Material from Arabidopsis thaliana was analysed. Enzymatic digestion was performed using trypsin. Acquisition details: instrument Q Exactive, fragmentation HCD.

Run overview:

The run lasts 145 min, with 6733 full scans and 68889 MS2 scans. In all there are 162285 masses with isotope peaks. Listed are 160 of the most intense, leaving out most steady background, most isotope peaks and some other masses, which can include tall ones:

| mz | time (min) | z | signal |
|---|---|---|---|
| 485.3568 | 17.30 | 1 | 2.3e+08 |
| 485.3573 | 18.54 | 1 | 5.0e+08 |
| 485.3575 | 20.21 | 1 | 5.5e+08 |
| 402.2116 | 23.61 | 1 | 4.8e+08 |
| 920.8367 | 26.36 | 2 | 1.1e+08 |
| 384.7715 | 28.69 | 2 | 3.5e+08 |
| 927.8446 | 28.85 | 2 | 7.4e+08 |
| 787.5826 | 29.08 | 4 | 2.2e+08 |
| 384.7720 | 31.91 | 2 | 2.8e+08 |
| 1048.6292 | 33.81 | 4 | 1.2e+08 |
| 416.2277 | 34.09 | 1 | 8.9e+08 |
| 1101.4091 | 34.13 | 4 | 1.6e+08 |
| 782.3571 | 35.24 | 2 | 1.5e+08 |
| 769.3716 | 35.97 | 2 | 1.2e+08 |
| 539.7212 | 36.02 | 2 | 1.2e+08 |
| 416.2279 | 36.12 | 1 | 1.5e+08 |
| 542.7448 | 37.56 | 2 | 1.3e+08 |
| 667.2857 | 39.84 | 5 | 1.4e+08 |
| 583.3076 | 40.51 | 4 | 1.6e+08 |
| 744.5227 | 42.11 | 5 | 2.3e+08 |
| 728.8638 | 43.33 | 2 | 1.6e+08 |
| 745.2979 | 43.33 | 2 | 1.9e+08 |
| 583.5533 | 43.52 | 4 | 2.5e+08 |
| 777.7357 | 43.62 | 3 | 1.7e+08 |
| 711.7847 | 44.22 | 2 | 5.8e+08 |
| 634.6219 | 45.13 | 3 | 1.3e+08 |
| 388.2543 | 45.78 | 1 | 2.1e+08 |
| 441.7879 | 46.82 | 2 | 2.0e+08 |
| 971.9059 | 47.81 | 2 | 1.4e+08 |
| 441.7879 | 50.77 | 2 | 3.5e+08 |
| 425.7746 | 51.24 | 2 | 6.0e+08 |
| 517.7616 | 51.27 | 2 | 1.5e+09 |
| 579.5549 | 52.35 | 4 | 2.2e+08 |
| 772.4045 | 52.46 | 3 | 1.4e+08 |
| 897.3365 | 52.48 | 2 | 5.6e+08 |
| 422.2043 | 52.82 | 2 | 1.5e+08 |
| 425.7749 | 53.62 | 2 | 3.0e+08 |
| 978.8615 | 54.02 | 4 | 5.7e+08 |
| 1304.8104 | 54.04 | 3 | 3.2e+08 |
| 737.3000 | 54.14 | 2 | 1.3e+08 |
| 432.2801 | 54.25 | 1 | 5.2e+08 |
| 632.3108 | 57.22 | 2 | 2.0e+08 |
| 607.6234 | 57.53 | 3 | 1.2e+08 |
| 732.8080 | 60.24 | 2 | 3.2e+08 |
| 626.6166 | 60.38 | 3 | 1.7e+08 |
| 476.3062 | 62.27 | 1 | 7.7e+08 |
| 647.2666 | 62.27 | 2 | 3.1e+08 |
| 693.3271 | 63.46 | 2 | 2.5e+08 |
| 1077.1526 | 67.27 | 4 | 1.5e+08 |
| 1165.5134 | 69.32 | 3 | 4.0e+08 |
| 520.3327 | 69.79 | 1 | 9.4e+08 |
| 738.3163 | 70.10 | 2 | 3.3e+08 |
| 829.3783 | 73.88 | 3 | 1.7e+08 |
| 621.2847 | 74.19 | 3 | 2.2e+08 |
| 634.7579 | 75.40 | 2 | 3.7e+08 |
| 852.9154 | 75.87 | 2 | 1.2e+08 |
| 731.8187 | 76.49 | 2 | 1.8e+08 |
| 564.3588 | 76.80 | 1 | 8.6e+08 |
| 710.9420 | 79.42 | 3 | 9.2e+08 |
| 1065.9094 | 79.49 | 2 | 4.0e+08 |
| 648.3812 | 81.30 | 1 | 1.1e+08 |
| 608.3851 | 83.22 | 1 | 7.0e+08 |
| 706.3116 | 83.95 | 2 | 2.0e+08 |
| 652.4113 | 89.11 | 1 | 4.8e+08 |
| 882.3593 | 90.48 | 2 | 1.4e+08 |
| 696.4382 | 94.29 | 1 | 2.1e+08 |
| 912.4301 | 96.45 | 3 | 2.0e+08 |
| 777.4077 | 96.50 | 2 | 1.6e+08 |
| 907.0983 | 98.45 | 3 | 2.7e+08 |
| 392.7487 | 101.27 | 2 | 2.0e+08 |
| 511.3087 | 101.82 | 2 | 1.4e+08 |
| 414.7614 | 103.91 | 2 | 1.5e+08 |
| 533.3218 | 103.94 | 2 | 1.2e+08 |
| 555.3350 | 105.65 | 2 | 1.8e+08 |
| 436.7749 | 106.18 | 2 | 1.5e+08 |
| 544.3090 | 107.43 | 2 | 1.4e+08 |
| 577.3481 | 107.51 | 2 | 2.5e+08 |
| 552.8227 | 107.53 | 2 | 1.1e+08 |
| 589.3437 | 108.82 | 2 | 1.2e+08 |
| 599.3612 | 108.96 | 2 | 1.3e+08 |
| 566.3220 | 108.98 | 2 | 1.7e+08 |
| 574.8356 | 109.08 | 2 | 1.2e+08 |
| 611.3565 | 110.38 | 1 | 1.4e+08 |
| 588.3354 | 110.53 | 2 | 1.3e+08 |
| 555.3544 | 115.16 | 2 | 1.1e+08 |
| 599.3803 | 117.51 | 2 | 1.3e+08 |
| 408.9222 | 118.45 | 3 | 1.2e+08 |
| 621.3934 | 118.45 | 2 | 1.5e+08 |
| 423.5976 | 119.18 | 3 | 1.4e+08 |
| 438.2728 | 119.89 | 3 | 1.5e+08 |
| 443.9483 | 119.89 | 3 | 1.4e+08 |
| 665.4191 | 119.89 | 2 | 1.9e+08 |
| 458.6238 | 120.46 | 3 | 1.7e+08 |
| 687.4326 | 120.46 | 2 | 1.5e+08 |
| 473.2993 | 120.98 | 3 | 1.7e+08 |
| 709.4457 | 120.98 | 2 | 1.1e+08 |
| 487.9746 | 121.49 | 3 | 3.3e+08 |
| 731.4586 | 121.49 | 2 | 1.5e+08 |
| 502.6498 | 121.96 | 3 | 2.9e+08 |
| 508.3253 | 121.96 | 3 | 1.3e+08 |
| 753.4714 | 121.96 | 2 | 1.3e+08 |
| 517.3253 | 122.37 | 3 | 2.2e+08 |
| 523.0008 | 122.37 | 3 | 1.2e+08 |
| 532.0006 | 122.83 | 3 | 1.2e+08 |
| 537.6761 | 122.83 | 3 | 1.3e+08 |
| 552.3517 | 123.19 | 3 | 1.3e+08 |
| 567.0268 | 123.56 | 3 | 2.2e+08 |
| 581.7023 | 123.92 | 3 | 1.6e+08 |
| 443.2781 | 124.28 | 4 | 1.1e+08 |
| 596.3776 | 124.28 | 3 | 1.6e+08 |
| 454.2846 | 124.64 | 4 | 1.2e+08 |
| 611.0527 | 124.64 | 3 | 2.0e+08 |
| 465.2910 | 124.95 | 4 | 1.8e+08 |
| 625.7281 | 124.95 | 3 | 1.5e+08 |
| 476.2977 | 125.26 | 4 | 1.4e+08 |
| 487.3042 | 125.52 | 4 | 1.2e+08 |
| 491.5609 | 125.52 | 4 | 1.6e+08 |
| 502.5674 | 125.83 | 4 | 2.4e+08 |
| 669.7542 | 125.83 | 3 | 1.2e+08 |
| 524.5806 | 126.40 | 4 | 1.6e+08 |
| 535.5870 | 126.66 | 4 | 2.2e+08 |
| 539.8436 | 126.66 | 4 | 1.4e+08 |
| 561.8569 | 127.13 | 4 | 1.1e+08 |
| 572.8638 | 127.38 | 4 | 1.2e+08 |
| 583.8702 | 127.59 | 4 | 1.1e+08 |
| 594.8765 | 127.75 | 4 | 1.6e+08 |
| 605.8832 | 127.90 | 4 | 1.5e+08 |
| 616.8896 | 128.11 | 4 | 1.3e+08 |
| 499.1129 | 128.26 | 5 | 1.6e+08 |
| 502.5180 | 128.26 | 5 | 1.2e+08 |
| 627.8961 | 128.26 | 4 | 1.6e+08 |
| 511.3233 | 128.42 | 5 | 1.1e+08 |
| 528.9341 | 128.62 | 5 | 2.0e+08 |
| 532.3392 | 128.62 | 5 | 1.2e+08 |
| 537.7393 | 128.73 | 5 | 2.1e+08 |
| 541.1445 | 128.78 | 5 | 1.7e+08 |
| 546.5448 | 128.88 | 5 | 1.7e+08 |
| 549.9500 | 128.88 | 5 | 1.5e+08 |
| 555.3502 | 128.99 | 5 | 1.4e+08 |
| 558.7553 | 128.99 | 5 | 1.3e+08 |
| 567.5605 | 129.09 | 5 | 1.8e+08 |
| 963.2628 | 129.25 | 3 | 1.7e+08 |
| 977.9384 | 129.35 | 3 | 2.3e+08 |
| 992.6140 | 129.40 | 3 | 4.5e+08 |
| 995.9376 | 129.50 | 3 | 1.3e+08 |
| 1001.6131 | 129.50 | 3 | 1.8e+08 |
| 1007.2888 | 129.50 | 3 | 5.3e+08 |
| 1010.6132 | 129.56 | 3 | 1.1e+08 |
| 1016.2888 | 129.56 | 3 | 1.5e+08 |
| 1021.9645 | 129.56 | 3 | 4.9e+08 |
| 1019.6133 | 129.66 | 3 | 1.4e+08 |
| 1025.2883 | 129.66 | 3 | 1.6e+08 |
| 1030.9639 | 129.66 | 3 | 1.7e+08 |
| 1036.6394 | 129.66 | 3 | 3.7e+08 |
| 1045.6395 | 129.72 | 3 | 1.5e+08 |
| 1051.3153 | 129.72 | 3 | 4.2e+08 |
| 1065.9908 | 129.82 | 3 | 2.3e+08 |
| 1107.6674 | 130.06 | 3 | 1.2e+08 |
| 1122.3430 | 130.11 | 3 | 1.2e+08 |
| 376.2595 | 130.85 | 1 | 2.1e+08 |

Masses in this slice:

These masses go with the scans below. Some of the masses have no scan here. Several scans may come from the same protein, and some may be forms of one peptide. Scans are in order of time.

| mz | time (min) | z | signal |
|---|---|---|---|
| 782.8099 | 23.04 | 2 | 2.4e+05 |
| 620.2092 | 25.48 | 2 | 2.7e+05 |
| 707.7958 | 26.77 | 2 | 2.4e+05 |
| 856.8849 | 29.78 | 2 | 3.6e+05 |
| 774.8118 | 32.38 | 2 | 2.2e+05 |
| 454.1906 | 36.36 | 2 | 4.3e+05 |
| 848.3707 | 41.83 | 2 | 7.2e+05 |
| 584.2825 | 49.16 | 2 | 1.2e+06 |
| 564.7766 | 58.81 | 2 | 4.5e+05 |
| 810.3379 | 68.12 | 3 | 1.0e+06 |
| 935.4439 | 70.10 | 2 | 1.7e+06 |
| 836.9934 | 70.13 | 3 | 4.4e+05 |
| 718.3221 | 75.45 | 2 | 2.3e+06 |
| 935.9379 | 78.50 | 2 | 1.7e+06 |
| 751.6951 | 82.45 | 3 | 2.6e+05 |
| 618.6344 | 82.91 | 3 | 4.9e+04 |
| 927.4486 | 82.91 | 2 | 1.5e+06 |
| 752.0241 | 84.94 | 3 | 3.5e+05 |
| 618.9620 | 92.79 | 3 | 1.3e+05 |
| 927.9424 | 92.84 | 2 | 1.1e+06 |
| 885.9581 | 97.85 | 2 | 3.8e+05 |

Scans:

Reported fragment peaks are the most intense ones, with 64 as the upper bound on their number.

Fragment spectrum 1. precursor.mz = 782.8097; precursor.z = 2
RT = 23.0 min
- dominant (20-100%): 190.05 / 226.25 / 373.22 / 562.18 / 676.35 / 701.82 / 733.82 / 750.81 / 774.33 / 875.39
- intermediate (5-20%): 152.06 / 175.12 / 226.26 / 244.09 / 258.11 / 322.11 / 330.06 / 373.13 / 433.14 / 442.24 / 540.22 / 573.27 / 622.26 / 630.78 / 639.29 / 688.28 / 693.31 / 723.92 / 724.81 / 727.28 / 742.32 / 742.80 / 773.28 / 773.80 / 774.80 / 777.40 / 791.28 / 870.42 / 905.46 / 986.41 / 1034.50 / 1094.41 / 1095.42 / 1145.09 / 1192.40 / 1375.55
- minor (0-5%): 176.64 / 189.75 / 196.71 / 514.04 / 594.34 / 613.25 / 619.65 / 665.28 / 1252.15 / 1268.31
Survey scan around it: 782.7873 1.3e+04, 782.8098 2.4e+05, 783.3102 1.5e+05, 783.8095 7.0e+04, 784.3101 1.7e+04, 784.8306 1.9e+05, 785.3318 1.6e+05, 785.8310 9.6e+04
Putative peptide: [Acetyl]-M[Oxidation]DQEQTPHS[Phospho]PTR (prob. 99%)
Fragment assignments: 175.12 -> y1 | 190.05 -> b1 | 244.09 -> internal DQ | 258.11 -> internal QE | 373.13 -> internal DQE | 373.22 -> y3 | 433.14 -> b3 | 442.24 -> y4-H3PO4 | 540.22 -> y4 | 562.18 -> b4 | 622.26 -> y10-NH3++ | 630.78 -> y10++ | 639.29 -> y11-H3PO4++ | 676.35 -> y6-H3PO4 | 688.28 -> y11++ | 733.82 -> prec-H3PO4++ | 750.81 -> prec-CH4SO++ | 773.28 -> b6-H2O | 773.80 -> prec-H2O++ | 774.33 -> y6 | 777.40 -> y7-H3PO4 | 791.28 -> b6 | 875.39 -> y7 | 905.46 -> y8-H3PO4 | 986.41 -> y8-NH3 | 1034.50 -> y9-H3PO4 | 1094.41 -> b9-H3PO4 | 1095.42 -> b9-H3PO4 isotope | 1192.40 -> b9 | 1375.55 -> y11

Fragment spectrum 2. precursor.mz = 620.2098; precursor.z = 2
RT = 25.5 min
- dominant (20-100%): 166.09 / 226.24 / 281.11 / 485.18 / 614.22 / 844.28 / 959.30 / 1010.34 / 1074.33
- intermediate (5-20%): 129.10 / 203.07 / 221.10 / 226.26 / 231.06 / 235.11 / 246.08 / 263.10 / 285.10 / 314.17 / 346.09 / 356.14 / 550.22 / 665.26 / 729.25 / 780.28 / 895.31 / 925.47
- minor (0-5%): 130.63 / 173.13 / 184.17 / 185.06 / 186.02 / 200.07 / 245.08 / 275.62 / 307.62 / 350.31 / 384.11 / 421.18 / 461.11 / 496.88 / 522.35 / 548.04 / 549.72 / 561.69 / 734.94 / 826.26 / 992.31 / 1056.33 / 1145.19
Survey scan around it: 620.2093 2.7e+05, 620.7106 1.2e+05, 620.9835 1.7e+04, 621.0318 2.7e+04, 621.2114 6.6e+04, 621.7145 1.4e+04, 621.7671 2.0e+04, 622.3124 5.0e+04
Putative peptide: HM[Oxidation]AEEDDDDF (prob. 99%)
Fragment assignments: 166.09 -> y1 | 203.07 -> internal DD-CO | 221.10 -> b2-CH4SO | 231.06 -> internal DD | 245.08 -> internal ED | 263.10 -> y2-H2O | 281.11 -> y2 | 285.10 -> b2 | 307.62 -> b5++ | 346.09 -> internal DDD | 356.14 -> b3 | 421.18 -> b4-CH4SO | 461.11 -> internal DDDD | 485.18 -> b4 | 550.22 -> b5-CH4SO | 614.22 -> b5 | 665.26 -> b6-CH4SO | 729.25 -> b6 | 780.28 -> b7-CH4SO | 826.26 -> b7-H2O | 844.28 -> b7 | 895.31 -> b8-CH4SO | 959.30 -> b8 | 1010.34 -> b9-CH4SO | 1056.33 -> b9-H2O | 1074.33 -> b9

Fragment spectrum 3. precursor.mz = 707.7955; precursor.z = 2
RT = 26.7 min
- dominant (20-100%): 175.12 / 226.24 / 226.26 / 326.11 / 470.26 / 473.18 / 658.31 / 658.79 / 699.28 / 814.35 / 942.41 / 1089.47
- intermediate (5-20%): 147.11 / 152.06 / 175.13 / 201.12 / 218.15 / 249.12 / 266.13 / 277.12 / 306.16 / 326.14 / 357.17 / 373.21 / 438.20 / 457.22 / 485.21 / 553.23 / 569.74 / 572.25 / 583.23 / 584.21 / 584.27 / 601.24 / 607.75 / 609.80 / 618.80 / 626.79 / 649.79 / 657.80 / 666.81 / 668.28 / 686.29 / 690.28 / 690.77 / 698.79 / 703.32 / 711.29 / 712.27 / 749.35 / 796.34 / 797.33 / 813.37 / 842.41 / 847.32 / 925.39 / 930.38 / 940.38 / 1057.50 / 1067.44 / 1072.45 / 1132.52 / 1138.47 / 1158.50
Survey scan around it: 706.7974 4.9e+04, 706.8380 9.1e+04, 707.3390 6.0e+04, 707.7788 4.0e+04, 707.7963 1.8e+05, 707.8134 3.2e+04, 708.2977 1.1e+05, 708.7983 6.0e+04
Putative peptide: FEAHSNQQFC[Trioxidation]R (prob. 90%)
Fragment assignments: 175.12 -> y1 | 249.12 -> a2 | 277.12 -> b2 | 326.11 -> y2 | 457.22 -> a4 | 473.18 -> y3 | 485.21 -> b4 | 569.74 -> y9++ | 572.25 -> b5 | 583.23 -> y4-H2O | 584.21 -> y4-NH3 | 601.24 -> y4 | 668.28 -> b6-H2O | 686.29 -> b6 | 698.79 -> prec-H2O++ | 699.28 -> prec-NH3++ | 712.27 -> y5-NH3 | 796.34 -> b7-H2O | 814.35 -> b7 | 925.39 -> b8-NH3 | 930.38 -> y7 | 942.41 -> b8 | 1067.44 -> y8 | 1072.45 -> b9-NH3 | 1089.47 -> b9 | 1138.47 -> y9

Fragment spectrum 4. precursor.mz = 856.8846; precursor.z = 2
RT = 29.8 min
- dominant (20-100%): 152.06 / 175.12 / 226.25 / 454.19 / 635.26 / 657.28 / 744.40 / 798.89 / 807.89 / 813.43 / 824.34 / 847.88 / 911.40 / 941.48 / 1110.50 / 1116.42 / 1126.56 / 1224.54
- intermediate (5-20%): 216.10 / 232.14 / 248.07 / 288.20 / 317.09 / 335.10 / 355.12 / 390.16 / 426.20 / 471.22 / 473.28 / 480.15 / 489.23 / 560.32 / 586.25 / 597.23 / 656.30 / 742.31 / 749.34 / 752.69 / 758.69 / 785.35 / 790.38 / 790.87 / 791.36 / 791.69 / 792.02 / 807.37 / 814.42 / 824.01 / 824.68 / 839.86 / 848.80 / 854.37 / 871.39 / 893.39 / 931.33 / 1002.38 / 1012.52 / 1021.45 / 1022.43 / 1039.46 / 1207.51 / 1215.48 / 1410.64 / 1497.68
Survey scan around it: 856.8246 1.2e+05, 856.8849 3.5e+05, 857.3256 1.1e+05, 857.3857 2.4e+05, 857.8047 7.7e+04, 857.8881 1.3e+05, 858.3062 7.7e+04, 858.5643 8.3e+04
Putative peptide: QSSSVNAQS[Phospho]PSSGQLR (prob. 98%)
Fragment assignments: 175.12 -> y1 | 216.10 -> b2 | 288.20 -> y2 | 390.16 -> b4 | 471.22 -> b5-H2O | 473.28 -> y4 | 489.23 -> b5 | 560.32 -> y5 | 586.25 -> b6-NH3 | 656.30 -> b7-H2O | 657.28 -> b7-NH3 | 744.40 -> y7 | 749.34 -> y14++ | 785.35 -> b8-NH3 | 807.89 -> prec-H3PO4++ | 813.43 -> y8-H3PO4 | 847.88 -> prec-H2O++ | 871.39 -> b9-H3PO4 | 893.39 -> y8-H2O | 911.40 -> y8 | 941.48 -> y9-H3PO4 | 1012.52 -> y10-H3PO4 | 1021.45 -> y9-H2O | 1022.43 -> y9-NH3 | 1039.46 -> y9 | 1110.50 -> y10 | 1126.56 -> y11-H3PO4 | 1207.51 -> y11-NH3 | 1224.54 -> y11 | 1410.64 -> y13 | 1497.68 -> y14

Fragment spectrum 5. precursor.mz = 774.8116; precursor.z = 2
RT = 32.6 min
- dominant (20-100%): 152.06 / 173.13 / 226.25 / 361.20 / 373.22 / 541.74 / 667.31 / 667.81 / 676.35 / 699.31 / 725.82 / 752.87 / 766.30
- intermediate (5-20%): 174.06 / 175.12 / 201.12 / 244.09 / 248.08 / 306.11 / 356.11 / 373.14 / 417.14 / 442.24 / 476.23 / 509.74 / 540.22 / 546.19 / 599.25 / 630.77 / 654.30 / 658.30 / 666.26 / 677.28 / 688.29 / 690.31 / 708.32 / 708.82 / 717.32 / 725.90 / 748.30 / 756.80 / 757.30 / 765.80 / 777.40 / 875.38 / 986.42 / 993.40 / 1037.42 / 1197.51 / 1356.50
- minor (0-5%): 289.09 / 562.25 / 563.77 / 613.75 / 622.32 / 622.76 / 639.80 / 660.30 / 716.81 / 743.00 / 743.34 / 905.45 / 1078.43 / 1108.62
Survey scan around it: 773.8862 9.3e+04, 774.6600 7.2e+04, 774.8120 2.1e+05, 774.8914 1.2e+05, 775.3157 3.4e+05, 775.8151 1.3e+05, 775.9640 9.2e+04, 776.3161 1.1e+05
Relative to scan 1, this peptide measures about 16.00 Da lighter. The peaks in common include that scan's y1, y3, y4, y7, y10++ and y11++. Moved by the same mass: scan 1's b1 to 174.06, b3 to 417.14, b4 to 546.19.
Putative peptide: [Acetyl]-MDQEQTPHS[Phospho]PTR (prob. 99%)
Fragment assignments: 174.06 -> b1 | 175.12 -> y1 | 289.09 -> b2 | 373.14 -> internal DQE | 373.22 -> y3 | 417.14 -> b3 | 442.24 -> y4-H3PO4 | 540.22 -> y4 | 546.19 -> b4 | 630.77 -> y10++ | 676.35 -> y6-H3PO4 | 677.28 -> y5 | 688.29 -> y11++ | 725.82 -> prec-H3PO4++ | 757.30 -> y6-NH3 | 765.80 -> prec-H2O++ | 766.30 -> prec-NH3++ | 777.40 -> y7-H3PO4 | 875.38 -> y7 | 905.45 -> y8-H3PO4 | 986.42 -> y8-NH3 | 1078.43 -> b9-H3PO4 | 1356.50 -> b11-H2O

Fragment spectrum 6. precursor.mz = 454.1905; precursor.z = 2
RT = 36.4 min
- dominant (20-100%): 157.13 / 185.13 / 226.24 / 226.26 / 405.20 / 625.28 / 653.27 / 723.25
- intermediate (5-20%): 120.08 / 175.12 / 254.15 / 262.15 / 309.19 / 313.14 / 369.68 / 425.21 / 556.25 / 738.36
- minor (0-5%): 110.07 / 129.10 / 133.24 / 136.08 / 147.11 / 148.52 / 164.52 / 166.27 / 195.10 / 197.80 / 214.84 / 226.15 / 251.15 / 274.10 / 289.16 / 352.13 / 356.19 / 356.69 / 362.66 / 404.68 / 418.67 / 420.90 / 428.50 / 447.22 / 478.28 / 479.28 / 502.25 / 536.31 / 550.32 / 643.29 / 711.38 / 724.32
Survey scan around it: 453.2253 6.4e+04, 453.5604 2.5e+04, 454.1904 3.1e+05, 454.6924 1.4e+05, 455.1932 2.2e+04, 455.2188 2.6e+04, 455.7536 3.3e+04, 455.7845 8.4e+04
Putative peptide: AIS[Phospho]MYSR (prob. 95%)
Fragment assignments: 136.08 -> imm(Y) | 157.13 -> a2 | 175.12 -> y1 | 185.13 -> b2 | 254.15 -> b3-H3PO4 | 262.15 -> y2 | 313.14 -> y5-H3PO4++ | 352.13 -> b3 | 369.68 -> y6-H3PO4++ | 405.20 -> prec-H3PO4++ | 418.67 -> y6++ | 425.21 -> y3 | 556.25 -> y4 | 625.28 -> y5-H3PO4 | 723.25 -> y5 | 738.36 -> y6-H3PO4

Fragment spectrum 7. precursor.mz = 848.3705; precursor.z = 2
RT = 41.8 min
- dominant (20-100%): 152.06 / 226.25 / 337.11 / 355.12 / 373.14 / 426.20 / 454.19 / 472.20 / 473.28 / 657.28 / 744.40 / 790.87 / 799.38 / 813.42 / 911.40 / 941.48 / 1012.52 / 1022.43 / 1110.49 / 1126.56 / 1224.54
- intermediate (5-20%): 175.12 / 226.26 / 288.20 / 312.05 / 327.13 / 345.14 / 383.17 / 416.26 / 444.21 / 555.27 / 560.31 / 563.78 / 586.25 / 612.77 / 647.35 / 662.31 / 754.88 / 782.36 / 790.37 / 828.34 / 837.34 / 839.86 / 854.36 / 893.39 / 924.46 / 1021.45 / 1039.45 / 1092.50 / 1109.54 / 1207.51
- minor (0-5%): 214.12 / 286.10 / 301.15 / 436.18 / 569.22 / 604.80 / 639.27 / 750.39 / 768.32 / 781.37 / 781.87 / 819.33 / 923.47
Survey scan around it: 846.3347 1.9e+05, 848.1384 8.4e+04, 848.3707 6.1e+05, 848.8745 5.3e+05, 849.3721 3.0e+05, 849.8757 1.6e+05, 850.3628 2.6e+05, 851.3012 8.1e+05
Relative to scan 4, the neutral mass is about 17.03 Da lighter. Shared peaks include that scan's y2, y4, y5, y7, y8, y9, y10 and y11. Moved by the same mass: scan 4's b4 to 373.14, b5 to 472.20.
Putative peptide: [Gln->pyro-Glu]-QSSSVNAQS[Phospho]PSSGQLR (prob. 99%)
Fragment assignments: 175.12 -> y1 | 214.12 -> internal VN | 286.10 -> b3 | 288.20 -> y2 | 301.15 -> internal SVN | 345.14 -> a4 | 355.12 -> b4-H2O | 373.14 -> b4 | 416.26 -> y3 | 444.21 -> a5 | 454.19 -> b5-H2O | 472.20 -> b5 | 473.28 -> y4 | 560.31 -> y5 | 563.78 -> y11-H3PO4++ | 569.22 -> b6-NH3 | 586.25 -> b6 | 612.77 -> y11++ | 639.27 -> b7-H2O | 647.35 -> y6 | 657.28 -> b7 | 662.31 -> y12++ | 744.40 -> y7 | 768.32 -> b8-NH3 | 799.38 -> prec-H3PO4++ | 813.42 -> y8-H3PO4 | 839.86 -> prec-NH3++ | 854.36 -> b9-H3PO4 | 893.39 -> y8-H2O | 911.40 -> y8 | 941.48 -> y9-H3PO4 | 1012.52 -> y10-H3PO4 | 1021.45 -> y9-H2O | 1022.43 -> y9-NH3 | 1039.45 -> y9 | 1110.49 -> y10 | 1126.56 -> y11-H3PO4 | 1207.51 -> y11-NH3 | 1224.54 -> y11

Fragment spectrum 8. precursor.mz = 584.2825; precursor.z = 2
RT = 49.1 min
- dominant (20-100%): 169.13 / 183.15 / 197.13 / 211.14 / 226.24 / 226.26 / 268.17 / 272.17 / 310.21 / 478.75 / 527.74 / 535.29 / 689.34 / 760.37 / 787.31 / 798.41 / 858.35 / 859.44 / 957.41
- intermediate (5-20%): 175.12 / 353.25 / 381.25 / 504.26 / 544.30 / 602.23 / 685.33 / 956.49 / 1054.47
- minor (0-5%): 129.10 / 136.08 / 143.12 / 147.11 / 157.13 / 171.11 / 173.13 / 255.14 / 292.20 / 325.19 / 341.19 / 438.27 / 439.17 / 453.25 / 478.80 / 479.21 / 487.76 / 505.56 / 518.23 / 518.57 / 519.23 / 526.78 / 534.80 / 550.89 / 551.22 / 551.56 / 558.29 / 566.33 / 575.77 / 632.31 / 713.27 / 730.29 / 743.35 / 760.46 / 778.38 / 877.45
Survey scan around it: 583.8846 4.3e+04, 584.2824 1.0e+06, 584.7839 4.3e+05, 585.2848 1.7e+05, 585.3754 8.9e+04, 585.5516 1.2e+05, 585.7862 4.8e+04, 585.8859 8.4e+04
Putative peptide: LPVAGQYS[Phospho]PR (prob. 99%)
Fragment assignments: 136.08 -> imm(Y) | 143.12 -> internal VA-CO | 169.13 -> internal PV-CO | 171.11 -> internal VA | 175.12 -> y1 | 183.15 -> a2 | 197.13 -> internal PV | 211.14 -> b2 | 255.14 -> y2-NH3 | 268.17 -> internal PVA | 272.17 -> y2 | 292.20 -> b3-H2O | 310.21 -> b3 | 325.19 -> internal PVAG | 341.19 -> y3-H3PO4 | 353.25 -> a4 | 381.25 -> b4 | 438.27 -> b5 | 439.17 -> y3 | 453.25 -> internal PVAGQ | 478.75 -> y9-H3PO4++ | 479.21 -> y8++ | 504.26 -> y4-H3PO4 | 519.23 -> y9-NH3++ | 527.74 -> y9++ | 535.29 -> prec-H3PO4++ | 566.33 -> b6 | 575.77 -> prec-NH3++ | 602.23 -> y4 | 632.31 -> y5-H3PO4 | 689.34 -> y6-H3PO4 | 713.27 -> y5-NH3 | 730.29 -> y5 | 760.37 -> y7-H3PO4 | 787.31 -> y6 | 798.41 -> b8-H3PO4 | 858.35 -> y7 | 859.44 -> y8-H3PO4 | 956.49 -> y9-H3PO4 | 957.41 -> y8 | 1054.47 -> y9

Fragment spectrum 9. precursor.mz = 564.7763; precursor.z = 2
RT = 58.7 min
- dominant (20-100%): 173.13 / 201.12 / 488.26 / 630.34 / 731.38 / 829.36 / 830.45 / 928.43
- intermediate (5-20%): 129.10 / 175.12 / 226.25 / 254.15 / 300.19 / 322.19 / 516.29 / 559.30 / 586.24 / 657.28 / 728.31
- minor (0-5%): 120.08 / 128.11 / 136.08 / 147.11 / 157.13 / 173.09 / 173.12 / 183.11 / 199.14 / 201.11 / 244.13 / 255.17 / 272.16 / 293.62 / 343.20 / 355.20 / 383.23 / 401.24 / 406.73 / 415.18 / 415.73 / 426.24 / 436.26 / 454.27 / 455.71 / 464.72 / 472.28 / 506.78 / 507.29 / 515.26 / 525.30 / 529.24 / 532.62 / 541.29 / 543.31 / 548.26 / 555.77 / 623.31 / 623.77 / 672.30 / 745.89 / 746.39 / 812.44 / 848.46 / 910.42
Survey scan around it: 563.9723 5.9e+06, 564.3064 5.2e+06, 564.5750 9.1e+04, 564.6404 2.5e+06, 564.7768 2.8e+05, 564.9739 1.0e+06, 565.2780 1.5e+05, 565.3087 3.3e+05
Putative peptide: TVVTAAPS[Phospho]FR (prob. 99%)
Fragment assignments: 120.08 -> imm(F) | 173.09 -> internal TA | 173.13 -> a2 | 175.12 -> y1 | 183.11 -> b2-H2O | 199.14 -> internal VV | 201.12 -> b2 | 244.13 -> internal TAA | 254.15 -> internal VTA-H2O | 272.16 -> internal VTA | 300.19 -> b3 | 322.19 -> y2 | 343.20 -> internal VTAA | 383.23 -> b4-H2O | 401.24 -> b4 | 415.18 -> y7++ | 415.73 -> y8-H3PO4++ | 454.27 -> b5-H2O | 455.71 -> y8-H2O++ | 464.72 -> y8++ | 472.28 -> b5 | 488.26 -> y4-H3PO4 | 525.30 -> b6-H2O | 543.31 -> b6 | 555.77 -> prec-H2O++ | 559.30 -> y5-H3PO4 | 586.24 -> y4 | 630.34 -> y6-H3PO4 | 657.28 -> y5 | 728.31 -> y6 | 731.38 -> y7-H3PO4 | 829.36 -> y7 | 830.45 -> y8-H3PO4 | 910.42 -> y8-H2O | 928.43 -> y8

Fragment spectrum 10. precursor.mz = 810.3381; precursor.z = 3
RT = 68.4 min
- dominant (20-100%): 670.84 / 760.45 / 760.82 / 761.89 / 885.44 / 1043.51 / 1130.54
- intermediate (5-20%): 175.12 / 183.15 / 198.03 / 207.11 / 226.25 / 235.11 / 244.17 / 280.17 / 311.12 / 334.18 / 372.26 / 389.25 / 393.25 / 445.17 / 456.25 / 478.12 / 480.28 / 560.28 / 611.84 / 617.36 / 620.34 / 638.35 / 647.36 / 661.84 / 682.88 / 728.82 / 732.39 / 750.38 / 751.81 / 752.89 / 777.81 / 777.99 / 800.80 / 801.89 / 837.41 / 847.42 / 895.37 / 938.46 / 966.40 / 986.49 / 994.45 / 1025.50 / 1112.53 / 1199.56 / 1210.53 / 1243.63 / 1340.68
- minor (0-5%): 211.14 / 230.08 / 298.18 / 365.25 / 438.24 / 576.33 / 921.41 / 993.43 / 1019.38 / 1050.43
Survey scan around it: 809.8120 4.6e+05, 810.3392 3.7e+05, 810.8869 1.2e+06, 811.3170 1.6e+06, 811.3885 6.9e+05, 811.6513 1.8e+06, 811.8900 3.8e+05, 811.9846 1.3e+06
Putative peptide: DNNTPS[Phospho]QS[Phospho]IISSSTSTM[Oxidation]QNLK (prob. 60%); or DNNT[Phospho]PSQS[Phospho]IISSSTSTM[Oxidation]QNLK (prob. 10%); or DNNT[Phospho]PS[Phospho]QSIISSSTSTM[Oxidation]QNLK (prob. 5%)
Fragment assignments (first sequence): 230.08 -> b2 | 445.17 -> b4 | 750.38 -> y6 | 837.41 -> y7 | 938.46 -> y8 | 994.45 -> y18-H3PO4++ | 1019.38 -> b9-H3PO4 | 1025.50 -> y9 | 1112.53 -> y10 | 1199.56 -> y11

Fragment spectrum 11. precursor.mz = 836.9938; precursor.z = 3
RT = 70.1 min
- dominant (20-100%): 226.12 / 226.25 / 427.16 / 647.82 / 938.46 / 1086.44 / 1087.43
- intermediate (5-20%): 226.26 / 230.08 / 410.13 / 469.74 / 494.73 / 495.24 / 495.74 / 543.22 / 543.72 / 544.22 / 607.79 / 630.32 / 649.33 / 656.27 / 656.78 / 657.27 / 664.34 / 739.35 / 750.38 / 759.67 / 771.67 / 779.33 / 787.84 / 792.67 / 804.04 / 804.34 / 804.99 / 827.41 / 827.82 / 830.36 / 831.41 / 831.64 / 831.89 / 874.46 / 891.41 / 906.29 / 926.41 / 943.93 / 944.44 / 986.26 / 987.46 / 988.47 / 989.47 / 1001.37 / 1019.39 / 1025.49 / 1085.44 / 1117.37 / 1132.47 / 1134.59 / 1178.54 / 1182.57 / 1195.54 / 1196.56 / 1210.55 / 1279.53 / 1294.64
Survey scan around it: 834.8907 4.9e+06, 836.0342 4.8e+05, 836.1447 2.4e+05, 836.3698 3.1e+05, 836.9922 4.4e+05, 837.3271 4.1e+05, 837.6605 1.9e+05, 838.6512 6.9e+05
Putative peptide: DNNT[Phospho]PS[Phospho]QSIIS[Phospho]SSTSTM[Oxidation]QNLK (prob. 60%); or DNNT[Phospho]PS[Phospho]QSIISS[Phospho]STSTM[Oxidation]QNLK (prob. 10%); or DNNT[Phospho]PSQS[Phospho]IIS[Phospho]SSTSTM[Oxidation]QNLK (prob. 10%)
Fragment assignments (first sequence): 230.08 -> b2 | 427.16 -> b4-H3PO4 | 469.74 -> y8++ | 647.82 -> y12-H3PO4++ | 649.33 -> y5 | 750.38 -> y6 | 804.34 -> prec-H3PO4+++ | 874.46 -> y8-CH4SO | 906.29 -> b8-H3PO4 | 938.46 -> y8 | 943.93 -> y17-H3PO4++ | 944.44 -> y17-H3PO4++ isotope | 986.26 -> b8-H2O | 1019.39 -> b9-H3PO4 | 1025.49 -> y9 | 1117.37 -> b9 | 1132.47 -> b10-H3PO4 | 1279.53 -> y11 | 1294.64 -> y12-H3PO4

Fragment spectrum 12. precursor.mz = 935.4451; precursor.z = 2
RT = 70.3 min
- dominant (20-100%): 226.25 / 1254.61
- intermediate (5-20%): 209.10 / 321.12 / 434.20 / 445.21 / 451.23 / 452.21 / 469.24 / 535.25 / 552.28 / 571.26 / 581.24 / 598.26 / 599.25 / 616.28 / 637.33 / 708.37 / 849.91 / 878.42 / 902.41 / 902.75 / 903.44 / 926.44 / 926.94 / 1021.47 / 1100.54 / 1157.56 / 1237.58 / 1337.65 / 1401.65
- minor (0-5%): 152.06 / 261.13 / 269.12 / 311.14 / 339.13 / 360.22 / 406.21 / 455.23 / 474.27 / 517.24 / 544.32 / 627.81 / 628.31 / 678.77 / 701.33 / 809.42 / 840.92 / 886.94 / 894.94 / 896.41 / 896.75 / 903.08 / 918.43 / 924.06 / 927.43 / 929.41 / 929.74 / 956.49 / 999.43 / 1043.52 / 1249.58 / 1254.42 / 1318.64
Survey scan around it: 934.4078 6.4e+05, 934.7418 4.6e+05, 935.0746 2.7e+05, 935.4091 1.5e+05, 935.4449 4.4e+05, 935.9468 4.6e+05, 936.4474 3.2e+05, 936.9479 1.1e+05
Putative peptide: NGPSLM[Oxidation]PGGSFTAYNNVK (prob. 99%)
Fragment assignments: 261.13 -> internal LM[Oxidation] | 269.12 -> b3 | 339.13 -> b4-NH3 | 360.22 -> y3 | 445.21 -> internal PSLM[Oxidation] | 451.23 -> b5-H2O | 452.21 -> b5-NH3 | 469.24 -> b5 | 474.27 -> y4 | 552.28 -> b6-CH4SO | 598.26 -> b6-H2O | 599.25 -> b6-NH3 | 616.28 -> b6 | 627.81 -> y12++ | 628.31 -> y12++ isotope | 637.33 -> y5 | 701.33 -> y13++ | 708.37 -> y6 | 809.42 -> y7 | 840.92 -> y16-H2O++ | 849.91 -> y16++ | 878.42 -> y17++ | 903.44 -> prec-CH4SO++ | 926.44 -> prec-H2O++ | 926.94 -> prec-NH3++ | 956.49 -> y8 | 1043.52 -> y9 | 1100.54 -> y10 | 1157.56 -> y11 | 1237.58 -> y12-NH3 | 1254.61 -> y12 | 1337.65 -> y13-CH4SO | 1401.65 -> y13

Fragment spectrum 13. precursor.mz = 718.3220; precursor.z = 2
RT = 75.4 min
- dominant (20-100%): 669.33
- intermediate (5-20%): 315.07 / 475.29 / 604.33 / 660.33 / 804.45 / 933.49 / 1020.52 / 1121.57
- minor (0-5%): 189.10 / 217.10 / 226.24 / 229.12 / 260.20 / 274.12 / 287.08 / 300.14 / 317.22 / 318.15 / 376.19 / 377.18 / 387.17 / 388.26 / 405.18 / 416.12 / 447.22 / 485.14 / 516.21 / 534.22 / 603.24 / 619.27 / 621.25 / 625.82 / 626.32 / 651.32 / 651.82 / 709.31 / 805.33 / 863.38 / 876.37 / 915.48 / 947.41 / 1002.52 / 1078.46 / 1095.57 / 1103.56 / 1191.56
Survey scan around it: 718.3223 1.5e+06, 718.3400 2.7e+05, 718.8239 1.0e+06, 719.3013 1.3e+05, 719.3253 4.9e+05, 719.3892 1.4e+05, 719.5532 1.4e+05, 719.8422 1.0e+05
Putative peptide: S[Phospho]FTSESLESAGLK (prob. 99%)
Fragment assignments: 217.10 -> b2-H3PO4 | 260.20 -> y2 | 287.08 -> a2 | 315.07 -> b2 | 317.22 -> y3 | 318.15 -> b3-H3PO4 | 388.26 -> y4 | 405.18 -> b4-H3PO4 | 416.12 -> b3 | 475.29 -> y5 | 485.14 -> b4-H2O | 534.22 -> b5-H3PO4 | 604.33 -> y6 | 621.25 -> b6-H3PO4 | 625.82 -> y12-H2O++ | 626.32 -> y12-H2O++ isotope | 669.33 -> prec-H3PO4++ | 709.31 -> prec-H2O++ | 804.45 -> y8 | 863.38 -> b8-H3PO4 | 915.48 -> y9-H2O | 933.49 -> y9 | 1002.52 -> y10-H2O | 1020.52 -> y10 | 1103.56 -> y11-H2O | 1121.57 -> y11 | 1191.56 -> b12-H3PO4

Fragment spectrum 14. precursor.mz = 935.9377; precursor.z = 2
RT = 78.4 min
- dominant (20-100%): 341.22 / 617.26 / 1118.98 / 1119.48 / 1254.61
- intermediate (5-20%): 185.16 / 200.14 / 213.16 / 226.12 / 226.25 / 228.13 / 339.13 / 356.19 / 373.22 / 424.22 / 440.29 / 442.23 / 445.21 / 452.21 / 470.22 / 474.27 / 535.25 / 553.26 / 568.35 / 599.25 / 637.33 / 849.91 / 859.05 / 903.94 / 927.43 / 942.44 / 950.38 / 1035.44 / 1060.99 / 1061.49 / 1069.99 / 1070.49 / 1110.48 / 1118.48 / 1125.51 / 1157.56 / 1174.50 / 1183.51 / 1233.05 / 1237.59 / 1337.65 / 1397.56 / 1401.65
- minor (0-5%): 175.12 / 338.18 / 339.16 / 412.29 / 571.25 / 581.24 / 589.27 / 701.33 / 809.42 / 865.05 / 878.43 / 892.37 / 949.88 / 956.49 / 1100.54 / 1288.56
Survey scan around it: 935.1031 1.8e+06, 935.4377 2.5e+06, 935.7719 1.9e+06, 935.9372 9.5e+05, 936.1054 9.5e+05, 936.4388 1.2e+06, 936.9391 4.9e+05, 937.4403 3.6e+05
Relative to scan 12, the neutral mass is about 0.99 Da heavier. Recurring here: that scan's y8, y10, y11, y12, y13, y13++, y16++ and y17++. Moved by the same mass: scan 12's b5 to 470.22, b6 to 617.26.
Putative peptide: N[Deamidated]GPSLM[Oxidation]PGGSFTAYNNVK (prob. 98%)
Fragment assignments: 339.13 -> b4-H2O | 442.23 -> a5 | 445.21 -> internal PSLM[Oxidation] | 452.21 -> b5-H2O | 470.22 -> b5 | 474.27 -> y4 | 553.26 -> b6-CH4SO | 589.27 -> a6 | 599.25 -> b6-H2O | 617.26 -> b6 | 637.33 -> y5 | 701.33 -> y13++ | 809.42 -> y7 | 849.91 -> y16++ | 878.43 -> y17++ | 903.94 -> prec-CH4SO++ | 956.49 -> y8 | 1100.54 -> y10 | 1157.56 -> y11 | 1237.59 -> y12-NH3 | 1254.61 -> y12 | 1337.65 -> y13-CH4SO | 1401.65 -> y13

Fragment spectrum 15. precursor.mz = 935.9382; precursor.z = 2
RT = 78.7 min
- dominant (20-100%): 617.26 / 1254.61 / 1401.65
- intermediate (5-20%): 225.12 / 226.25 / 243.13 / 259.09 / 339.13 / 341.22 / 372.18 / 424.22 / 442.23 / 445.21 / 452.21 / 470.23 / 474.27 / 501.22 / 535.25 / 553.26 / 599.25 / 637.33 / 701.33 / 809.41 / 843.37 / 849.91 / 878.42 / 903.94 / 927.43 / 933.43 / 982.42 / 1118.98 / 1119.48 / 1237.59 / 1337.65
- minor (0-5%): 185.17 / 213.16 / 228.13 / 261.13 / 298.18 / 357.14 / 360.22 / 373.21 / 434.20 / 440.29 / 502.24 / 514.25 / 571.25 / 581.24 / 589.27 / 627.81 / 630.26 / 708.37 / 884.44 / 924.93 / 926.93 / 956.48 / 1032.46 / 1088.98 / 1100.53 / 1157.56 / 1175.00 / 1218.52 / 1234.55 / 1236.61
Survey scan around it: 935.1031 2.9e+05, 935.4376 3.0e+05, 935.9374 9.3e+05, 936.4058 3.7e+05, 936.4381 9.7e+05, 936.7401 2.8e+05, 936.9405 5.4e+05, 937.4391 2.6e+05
Same precursor as scan 14 and at about the same time. The peaks in common include that scan's y8, y10, y11, y12, y13, y13++, y16++ and y17++.
Putative peptide: N[Deamidated]GPSLM[Oxidation]PGGSFTAYNNVK (prob. 99%)
Fragment assignments: 261.13 -> internal LM[Oxidation] | 298.18 -> internal PSL | 339.13 -> b4-H2O | 357.14 -> b4 | 360.22 -> y3 | 442.23 -> a5 | 445.21 -> internal PSLM[Oxidation] | 452.21 -> b5-H2O | 470.23 -> b5 | 474.27 -> y4 | 553.26 -> b6-CH4SO | 589.27 -> a6 | 599.25 -> b6-H2O | 617.26 -> b6 | 627.81 -> y12++ | 637.33 -> y5 | 701.33 -> y13++ | 708.37 -> y6 | 809.41 -> y7 | 849.91 -> y16++ | 878.42 -> y17++ | 903.94 -> prec-CH4SO++ | 926.93 -> prec-H2O++ | 927.43 -> prec-NH3++ | 956.48 -> y8 | 1100.53 -> y10 | 1157.56 -> y11 | 1234.55 -> b13 | 1237.59 -> y12-NH3 | 1254.61 -> y12 | 1337.65 -> y13-CH4SO | 1401.65 -> y13

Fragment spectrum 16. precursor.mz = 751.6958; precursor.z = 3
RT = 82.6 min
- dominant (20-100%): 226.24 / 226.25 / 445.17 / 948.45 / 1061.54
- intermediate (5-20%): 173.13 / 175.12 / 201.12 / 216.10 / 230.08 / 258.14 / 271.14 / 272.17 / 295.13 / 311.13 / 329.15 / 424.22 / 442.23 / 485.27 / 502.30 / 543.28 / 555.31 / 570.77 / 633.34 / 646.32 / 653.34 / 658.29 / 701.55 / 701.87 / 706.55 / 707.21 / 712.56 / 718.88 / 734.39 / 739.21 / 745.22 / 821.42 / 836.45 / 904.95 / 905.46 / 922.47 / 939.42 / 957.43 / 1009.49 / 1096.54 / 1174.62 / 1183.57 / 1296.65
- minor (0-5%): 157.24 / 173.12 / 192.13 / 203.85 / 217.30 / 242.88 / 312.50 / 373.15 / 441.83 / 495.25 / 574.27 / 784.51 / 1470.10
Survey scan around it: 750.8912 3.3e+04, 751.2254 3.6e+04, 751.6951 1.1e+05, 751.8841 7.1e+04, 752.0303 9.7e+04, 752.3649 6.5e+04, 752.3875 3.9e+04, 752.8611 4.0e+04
Putative peptide: DNNTPSQSIISSSTSTMQNLK (prob. 99%)
Fragment assignments: 230.08 -> b2 | 445.17 -> b4 | 485.27 -> y4-NH3 | 502.30 -> y4 | 633.34 -> y5 | 734.39 -> y6 | 821.42 -> y7 | 904.95 -> y17++ | 905.46 -> y17++ isotope | 922.47 -> y8 | 939.42 -> b9-H2O | 957.43 -> b9 | 1009.49 -> y9 | 1096.54 -> y10 | 1183.57 -> y11 | 1296.65 -> y12

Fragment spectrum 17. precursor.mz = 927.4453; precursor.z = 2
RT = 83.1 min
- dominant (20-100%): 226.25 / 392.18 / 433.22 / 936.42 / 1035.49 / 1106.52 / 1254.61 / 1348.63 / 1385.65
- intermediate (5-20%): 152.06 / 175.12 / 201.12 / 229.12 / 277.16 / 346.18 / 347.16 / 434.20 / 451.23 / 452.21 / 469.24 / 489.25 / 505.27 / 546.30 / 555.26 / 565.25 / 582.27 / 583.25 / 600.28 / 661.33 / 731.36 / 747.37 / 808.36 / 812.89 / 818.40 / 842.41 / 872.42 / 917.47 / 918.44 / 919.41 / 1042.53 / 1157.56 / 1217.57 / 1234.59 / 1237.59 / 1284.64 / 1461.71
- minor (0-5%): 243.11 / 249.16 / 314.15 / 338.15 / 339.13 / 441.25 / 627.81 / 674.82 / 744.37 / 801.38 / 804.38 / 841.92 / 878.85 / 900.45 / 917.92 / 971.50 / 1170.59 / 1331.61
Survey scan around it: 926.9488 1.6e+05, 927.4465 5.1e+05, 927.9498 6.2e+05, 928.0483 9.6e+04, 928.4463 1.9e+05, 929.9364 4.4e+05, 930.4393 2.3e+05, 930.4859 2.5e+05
Compared with scan 12, this peptide measures about 16.00 Da lighter. Shared peaks include that scan's b5, y11, y12 and y12++. Moved by the same mass, divided by the ion's charge: that scan's b6 to 600.28, y13 to 1385.65, y16++ to 841.92.
Putative peptide: NGPSLMPGGSFTAYNNVK (prob. 90%)
Fragment assignments: 338.15 -> b4-H2O | 339.13 -> b4-NH3 | 441.25 -> a5 | 451.23 -> b5-H2O | 452.21 -> b5-NH3 | 469.24 -> b5 | 582.27 -> b6-H2O | 583.25 -> b6-NH3 | 600.28 -> b6 | 627.81 -> y12++ | 841.92 -> y16++ | 842.41 -> y16++ isotope | 918.44 -> prec-H2O++ | 1157.56 -> y11 | 1217.57 -> b13 | 1237.59 -> y12-NH3 | 1254.61 -> y12 | 1385.65 -> y13
Probably mixed in: DLYINQAVQM[Oxidation]DISGNR, 2+, precursor 926.95. Ions: 175.12 -> y1 | 229.12 -> b2 | 346.18 -> y3 | 392.18 -> b3 | 433.22 -> y4 | 505.27 -> b4 | 546.30 -> y5 | 661.33 -> y6 | 747.37 -> b6 | 808.36 -> y7 | 818.40 -> b7 | 917.47 -> b8 | 936.42 -> y8 | 1035.49 -> y9 | 1106.52 -> y10 | 1234.59 -> y11 | 1348.63 -> y12 | 1461.71 -> y13

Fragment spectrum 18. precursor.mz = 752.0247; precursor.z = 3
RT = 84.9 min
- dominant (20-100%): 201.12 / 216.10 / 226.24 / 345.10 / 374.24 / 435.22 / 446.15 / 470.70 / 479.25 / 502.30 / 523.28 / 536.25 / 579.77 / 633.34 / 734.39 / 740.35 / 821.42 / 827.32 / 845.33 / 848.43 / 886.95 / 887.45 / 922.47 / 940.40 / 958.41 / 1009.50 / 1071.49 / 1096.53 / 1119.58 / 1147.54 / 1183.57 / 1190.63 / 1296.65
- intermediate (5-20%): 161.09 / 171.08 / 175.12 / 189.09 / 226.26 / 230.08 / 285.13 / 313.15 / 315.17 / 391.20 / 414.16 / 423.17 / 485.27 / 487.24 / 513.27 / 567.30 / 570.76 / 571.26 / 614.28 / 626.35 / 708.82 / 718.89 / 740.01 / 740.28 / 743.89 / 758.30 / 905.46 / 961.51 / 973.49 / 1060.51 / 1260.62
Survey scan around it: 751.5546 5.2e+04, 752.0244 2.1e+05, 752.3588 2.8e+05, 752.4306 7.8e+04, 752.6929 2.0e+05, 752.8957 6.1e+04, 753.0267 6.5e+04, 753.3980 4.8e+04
Compared with scan 16, this peptide measures about 0.99 Da heavier. Shared peaks include scan 16's y5, y6, y7, y8, y9, y10, y11 and y12. Moved by the same mass: scan 16's b4 to 446.15, b9 to 958.41.
Putative peptide: DNN[Deamidated]TPSQSIISSSTSTMQNLK (prob. 90%); or DN[Deamidated]NTPSQSIISSSTSTMQNLK (prob. 10%)
Fragment assignments (first sequence): 161.09 -> internal ST-CO | 171.08 -> internal ST-H2O | 189.09 -> internal ST | 201.12 -> internal SI | 216.10 -> internal SQ | 230.08 -> b2 | 313.15 -> internal PSQ | 345.10 -> b3 | 374.24 -> y3 | 446.15 -> b4 | 485.27 -> y4-NH3 | 502.30 -> y4 | 626.35 -> internal PSQSII | 633.34 -> y5 | 734.39 -> y6 | 740.28 -> b7-H2O | 758.30 -> b7 | 821.42 -> y7 | 827.32 -> b8-H2O | 845.33 -> b8 | 922.47 -> y8 | 940.40 -> b9-H2O | 958.41 -> b9 | 1009.50 -> y9 | 1071.49 -> b10 | 1096.53 -> y10 | 1183.57 -> y11 | 1296.65 -> y12

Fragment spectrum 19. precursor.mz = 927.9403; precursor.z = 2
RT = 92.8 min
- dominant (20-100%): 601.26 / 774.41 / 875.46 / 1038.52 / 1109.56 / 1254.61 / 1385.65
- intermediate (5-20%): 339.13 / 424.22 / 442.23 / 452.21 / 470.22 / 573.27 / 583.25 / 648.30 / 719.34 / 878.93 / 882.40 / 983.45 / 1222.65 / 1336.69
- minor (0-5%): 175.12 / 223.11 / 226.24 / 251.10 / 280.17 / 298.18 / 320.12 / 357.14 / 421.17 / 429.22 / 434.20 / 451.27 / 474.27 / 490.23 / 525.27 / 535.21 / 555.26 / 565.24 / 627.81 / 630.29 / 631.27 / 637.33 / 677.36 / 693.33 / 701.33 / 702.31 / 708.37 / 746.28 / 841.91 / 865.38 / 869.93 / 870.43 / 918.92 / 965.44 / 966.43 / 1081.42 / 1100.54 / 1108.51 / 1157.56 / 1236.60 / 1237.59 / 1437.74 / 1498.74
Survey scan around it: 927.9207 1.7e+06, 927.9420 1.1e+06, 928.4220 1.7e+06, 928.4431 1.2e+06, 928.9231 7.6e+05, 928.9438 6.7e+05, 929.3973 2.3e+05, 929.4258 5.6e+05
Compared with scan 17, the neutral mass is about 0.99 Da heavier. The peaks in common include that scan's y11, y12, y12++, y13 and y16++. Shifted by that mass: that scan's b5 to 470.22, b6 to 601.26.
Putative peptide: N[Deamidated]GPSLMPGGSFTAYNNVK (prob. 99%)
Fragment assignments: 280.17 -> internal PSL-H2O | 298.18 -> internal PSL | 339.13 -> b4-H2O | 357.14 -> b4 | 429.22 -> internal PSLM | 442.23 -> a5 | 452.21 -> b5-H2O | 470.22 -> b5 | 474.27 -> y4 | 573.27 -> a6 | 583.25 -> b6-H2O | 601.26 -> b6 | 627.81 -> y12++ | 637.33 -> y5 | 693.33 -> y13++ | 708.37 -> y6 | 841.91 -> y16++ | 870.43 -> y17++ | 918.92 -> prec-H2O++ | 1100.54 -> y10 | 1157.56 -> y11 | 1236.60 -> y12-H2O | 1237.59 -> y12-NH3 | 1254.61 -> y12 | 1385.65 -> y13 | 1498.74 -> y14

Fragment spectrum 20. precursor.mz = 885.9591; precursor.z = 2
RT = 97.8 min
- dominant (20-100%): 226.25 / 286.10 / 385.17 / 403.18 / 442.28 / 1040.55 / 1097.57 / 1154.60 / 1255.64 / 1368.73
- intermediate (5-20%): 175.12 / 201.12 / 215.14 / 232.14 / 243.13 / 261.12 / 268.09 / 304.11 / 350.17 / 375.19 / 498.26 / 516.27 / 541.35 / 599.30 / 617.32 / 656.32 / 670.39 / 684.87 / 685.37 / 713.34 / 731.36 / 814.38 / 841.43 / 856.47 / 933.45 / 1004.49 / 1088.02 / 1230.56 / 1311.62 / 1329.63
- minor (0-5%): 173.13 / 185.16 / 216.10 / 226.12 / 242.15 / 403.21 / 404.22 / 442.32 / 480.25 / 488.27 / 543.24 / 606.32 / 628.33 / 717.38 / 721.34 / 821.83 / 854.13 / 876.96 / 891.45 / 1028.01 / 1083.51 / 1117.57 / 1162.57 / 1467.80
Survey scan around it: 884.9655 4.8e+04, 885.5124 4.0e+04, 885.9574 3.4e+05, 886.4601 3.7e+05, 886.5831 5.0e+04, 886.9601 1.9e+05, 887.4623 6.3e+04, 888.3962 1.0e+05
Putative peptide: DSTVITGGPSWEVPLGR (prob. 99%)
Fragment assignments: 173.13 -> internal TV-CO | 175.12 -> y1 | 201.12 -> internal TV | 215.14 -> internal IT | 216.10 -> internal TGG | 232.14 -> y2 | 286.10 -> b3-H2O | 304.11 -> b3 | 375.19 -> a4 | 385.17 -> b4-H2O | 403.18 -> b4 | 442.28 -> y4 | 488.27 -> a5 | 498.26 -> b5-H2O | 516.27 -> b5 | 541.35 -> y5 | 599.30 -> b6-H2O | 617.32 -> b6 | 628.33 -> y12++ | 656.32 -> b7-H2O | 670.39 -> y6 | 684.87 -> y13++ | 685.37 -> y13++ isotope | 713.34 -> b8-H2O | 731.36 -> b8 | 856.47 -> y7 | 876.96 -> prec-H2O++ | 1040.55 -> y9 | 1083.51 -> b11-H2O | 1097.57 -> y10 | 1154.60 -> y11 | 1230.56 -> b12 | 1255.64 -> y12 | 1311.62 -> b13-H2O | 1329.63 -> b13 | 1368.73 -> y13 | 1467.80 -> y14

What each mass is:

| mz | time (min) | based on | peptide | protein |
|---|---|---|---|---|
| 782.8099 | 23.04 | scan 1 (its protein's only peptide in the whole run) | [Acetyl]-M[Oxidation]DQEQTPHS[Phospho]PTR | WOX11 (rests on one peptide) |
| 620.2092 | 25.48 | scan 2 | HM[Oxidation]AEEDDDDF | RPN3A |
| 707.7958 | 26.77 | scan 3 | FEAHSNQQFC[Trioxidation]R | RPN3A (or a close relative) |
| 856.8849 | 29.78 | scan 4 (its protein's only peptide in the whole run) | QSSSVNAQS[Phospho]PSSGQLR | DOF1.1 (rests on one peptide) |
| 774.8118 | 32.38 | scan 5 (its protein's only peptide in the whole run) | [Acetyl]-MDQEQTPHS[Phospho]PTR | WOX11 (rests on one peptide) |
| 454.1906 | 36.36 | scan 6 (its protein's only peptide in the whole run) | AIS[Phospho]MYSR | ATI1 (rests on one peptide) |
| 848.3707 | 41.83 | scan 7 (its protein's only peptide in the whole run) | [Gln->pyro-Glu]-QSSSVNAQS[Phospho]PSSGQLR | DOF1.1 (rests on one peptide) |
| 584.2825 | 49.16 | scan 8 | LPVAGQYS[Phospho]PR | PGD3 |
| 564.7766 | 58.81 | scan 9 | TVVTAAPS[Phospho]FR | WDL3 |
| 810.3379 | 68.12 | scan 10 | DNNTPS[Phospho]QS[Phospho]IISSSTSTM[Oxidation]QNLK (uncertain) | RPN3A, if the peptide is right |
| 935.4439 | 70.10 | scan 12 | NGPSLM[Oxidation]PGGSFTAYNNVK | PGD3 |
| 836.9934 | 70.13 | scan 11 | DNNT[Phospho]PS[Phospho]QSIIS[Phospho]SSTSTM[Oxidation]QNLK (site uncertain) | RPN3A |
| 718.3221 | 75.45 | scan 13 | S[Phospho]FTSESLESAGLK | WDL3 |
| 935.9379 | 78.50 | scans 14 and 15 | N[Deamidated]GPSLM[Oxidation]PGGSFTAYNNVK | PGD3 |
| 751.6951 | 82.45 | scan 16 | DNNTPSQSIISSSTSTMQNLK | RPN3A |
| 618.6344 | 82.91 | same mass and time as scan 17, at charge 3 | NGPSLMPGGSFTAYNNVK | PGD3 |
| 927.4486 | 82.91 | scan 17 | NGPSLMPGGSFTAYNNVK | PGD3 |
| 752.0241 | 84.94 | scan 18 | DNN[Deamidated]TPSQSIISSSTSTMQNLK (site uncertain) | RPN3A |
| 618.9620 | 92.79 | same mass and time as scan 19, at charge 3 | N[Deamidated]GPSLMPGGSFTAYNNVK | PGD3 |
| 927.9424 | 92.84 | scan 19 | N[Deamidated]GPSLMPGGSFTAYNNVK | PGD3 |
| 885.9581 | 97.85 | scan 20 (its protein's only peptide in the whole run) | DSTVITGGPSWEVPLGR | PER72 (rests on one peptide) |

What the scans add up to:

- Scans 2, 3, 11, 16 and 18: 3 peptides of 26S proteasome non-ATPase regulatory subunit 3 homolog A (RPN3A, Q9LNU4). These scans cover residues 9-29, 231-241 and 479-488 of its 488 residues. 1 of the peptides could also come from a close relative. Scan 10 may belong here too.
- Scans 8, 12, 14, 15, 17 and 19: 2 peptides of 6-phosphogluconate dehydrogenase, decarboxylating 3, chloroplastic (PGD3, Q9FFR3). These scans cover residues 55-64 and 142-159 of its 487 residues.
- Scans 9 and 13: 2 peptides of Protein WVD2-like 3 (WDL3, Q84WL6). These scans cover residues 124-136 and 188-197 of its 338 residues.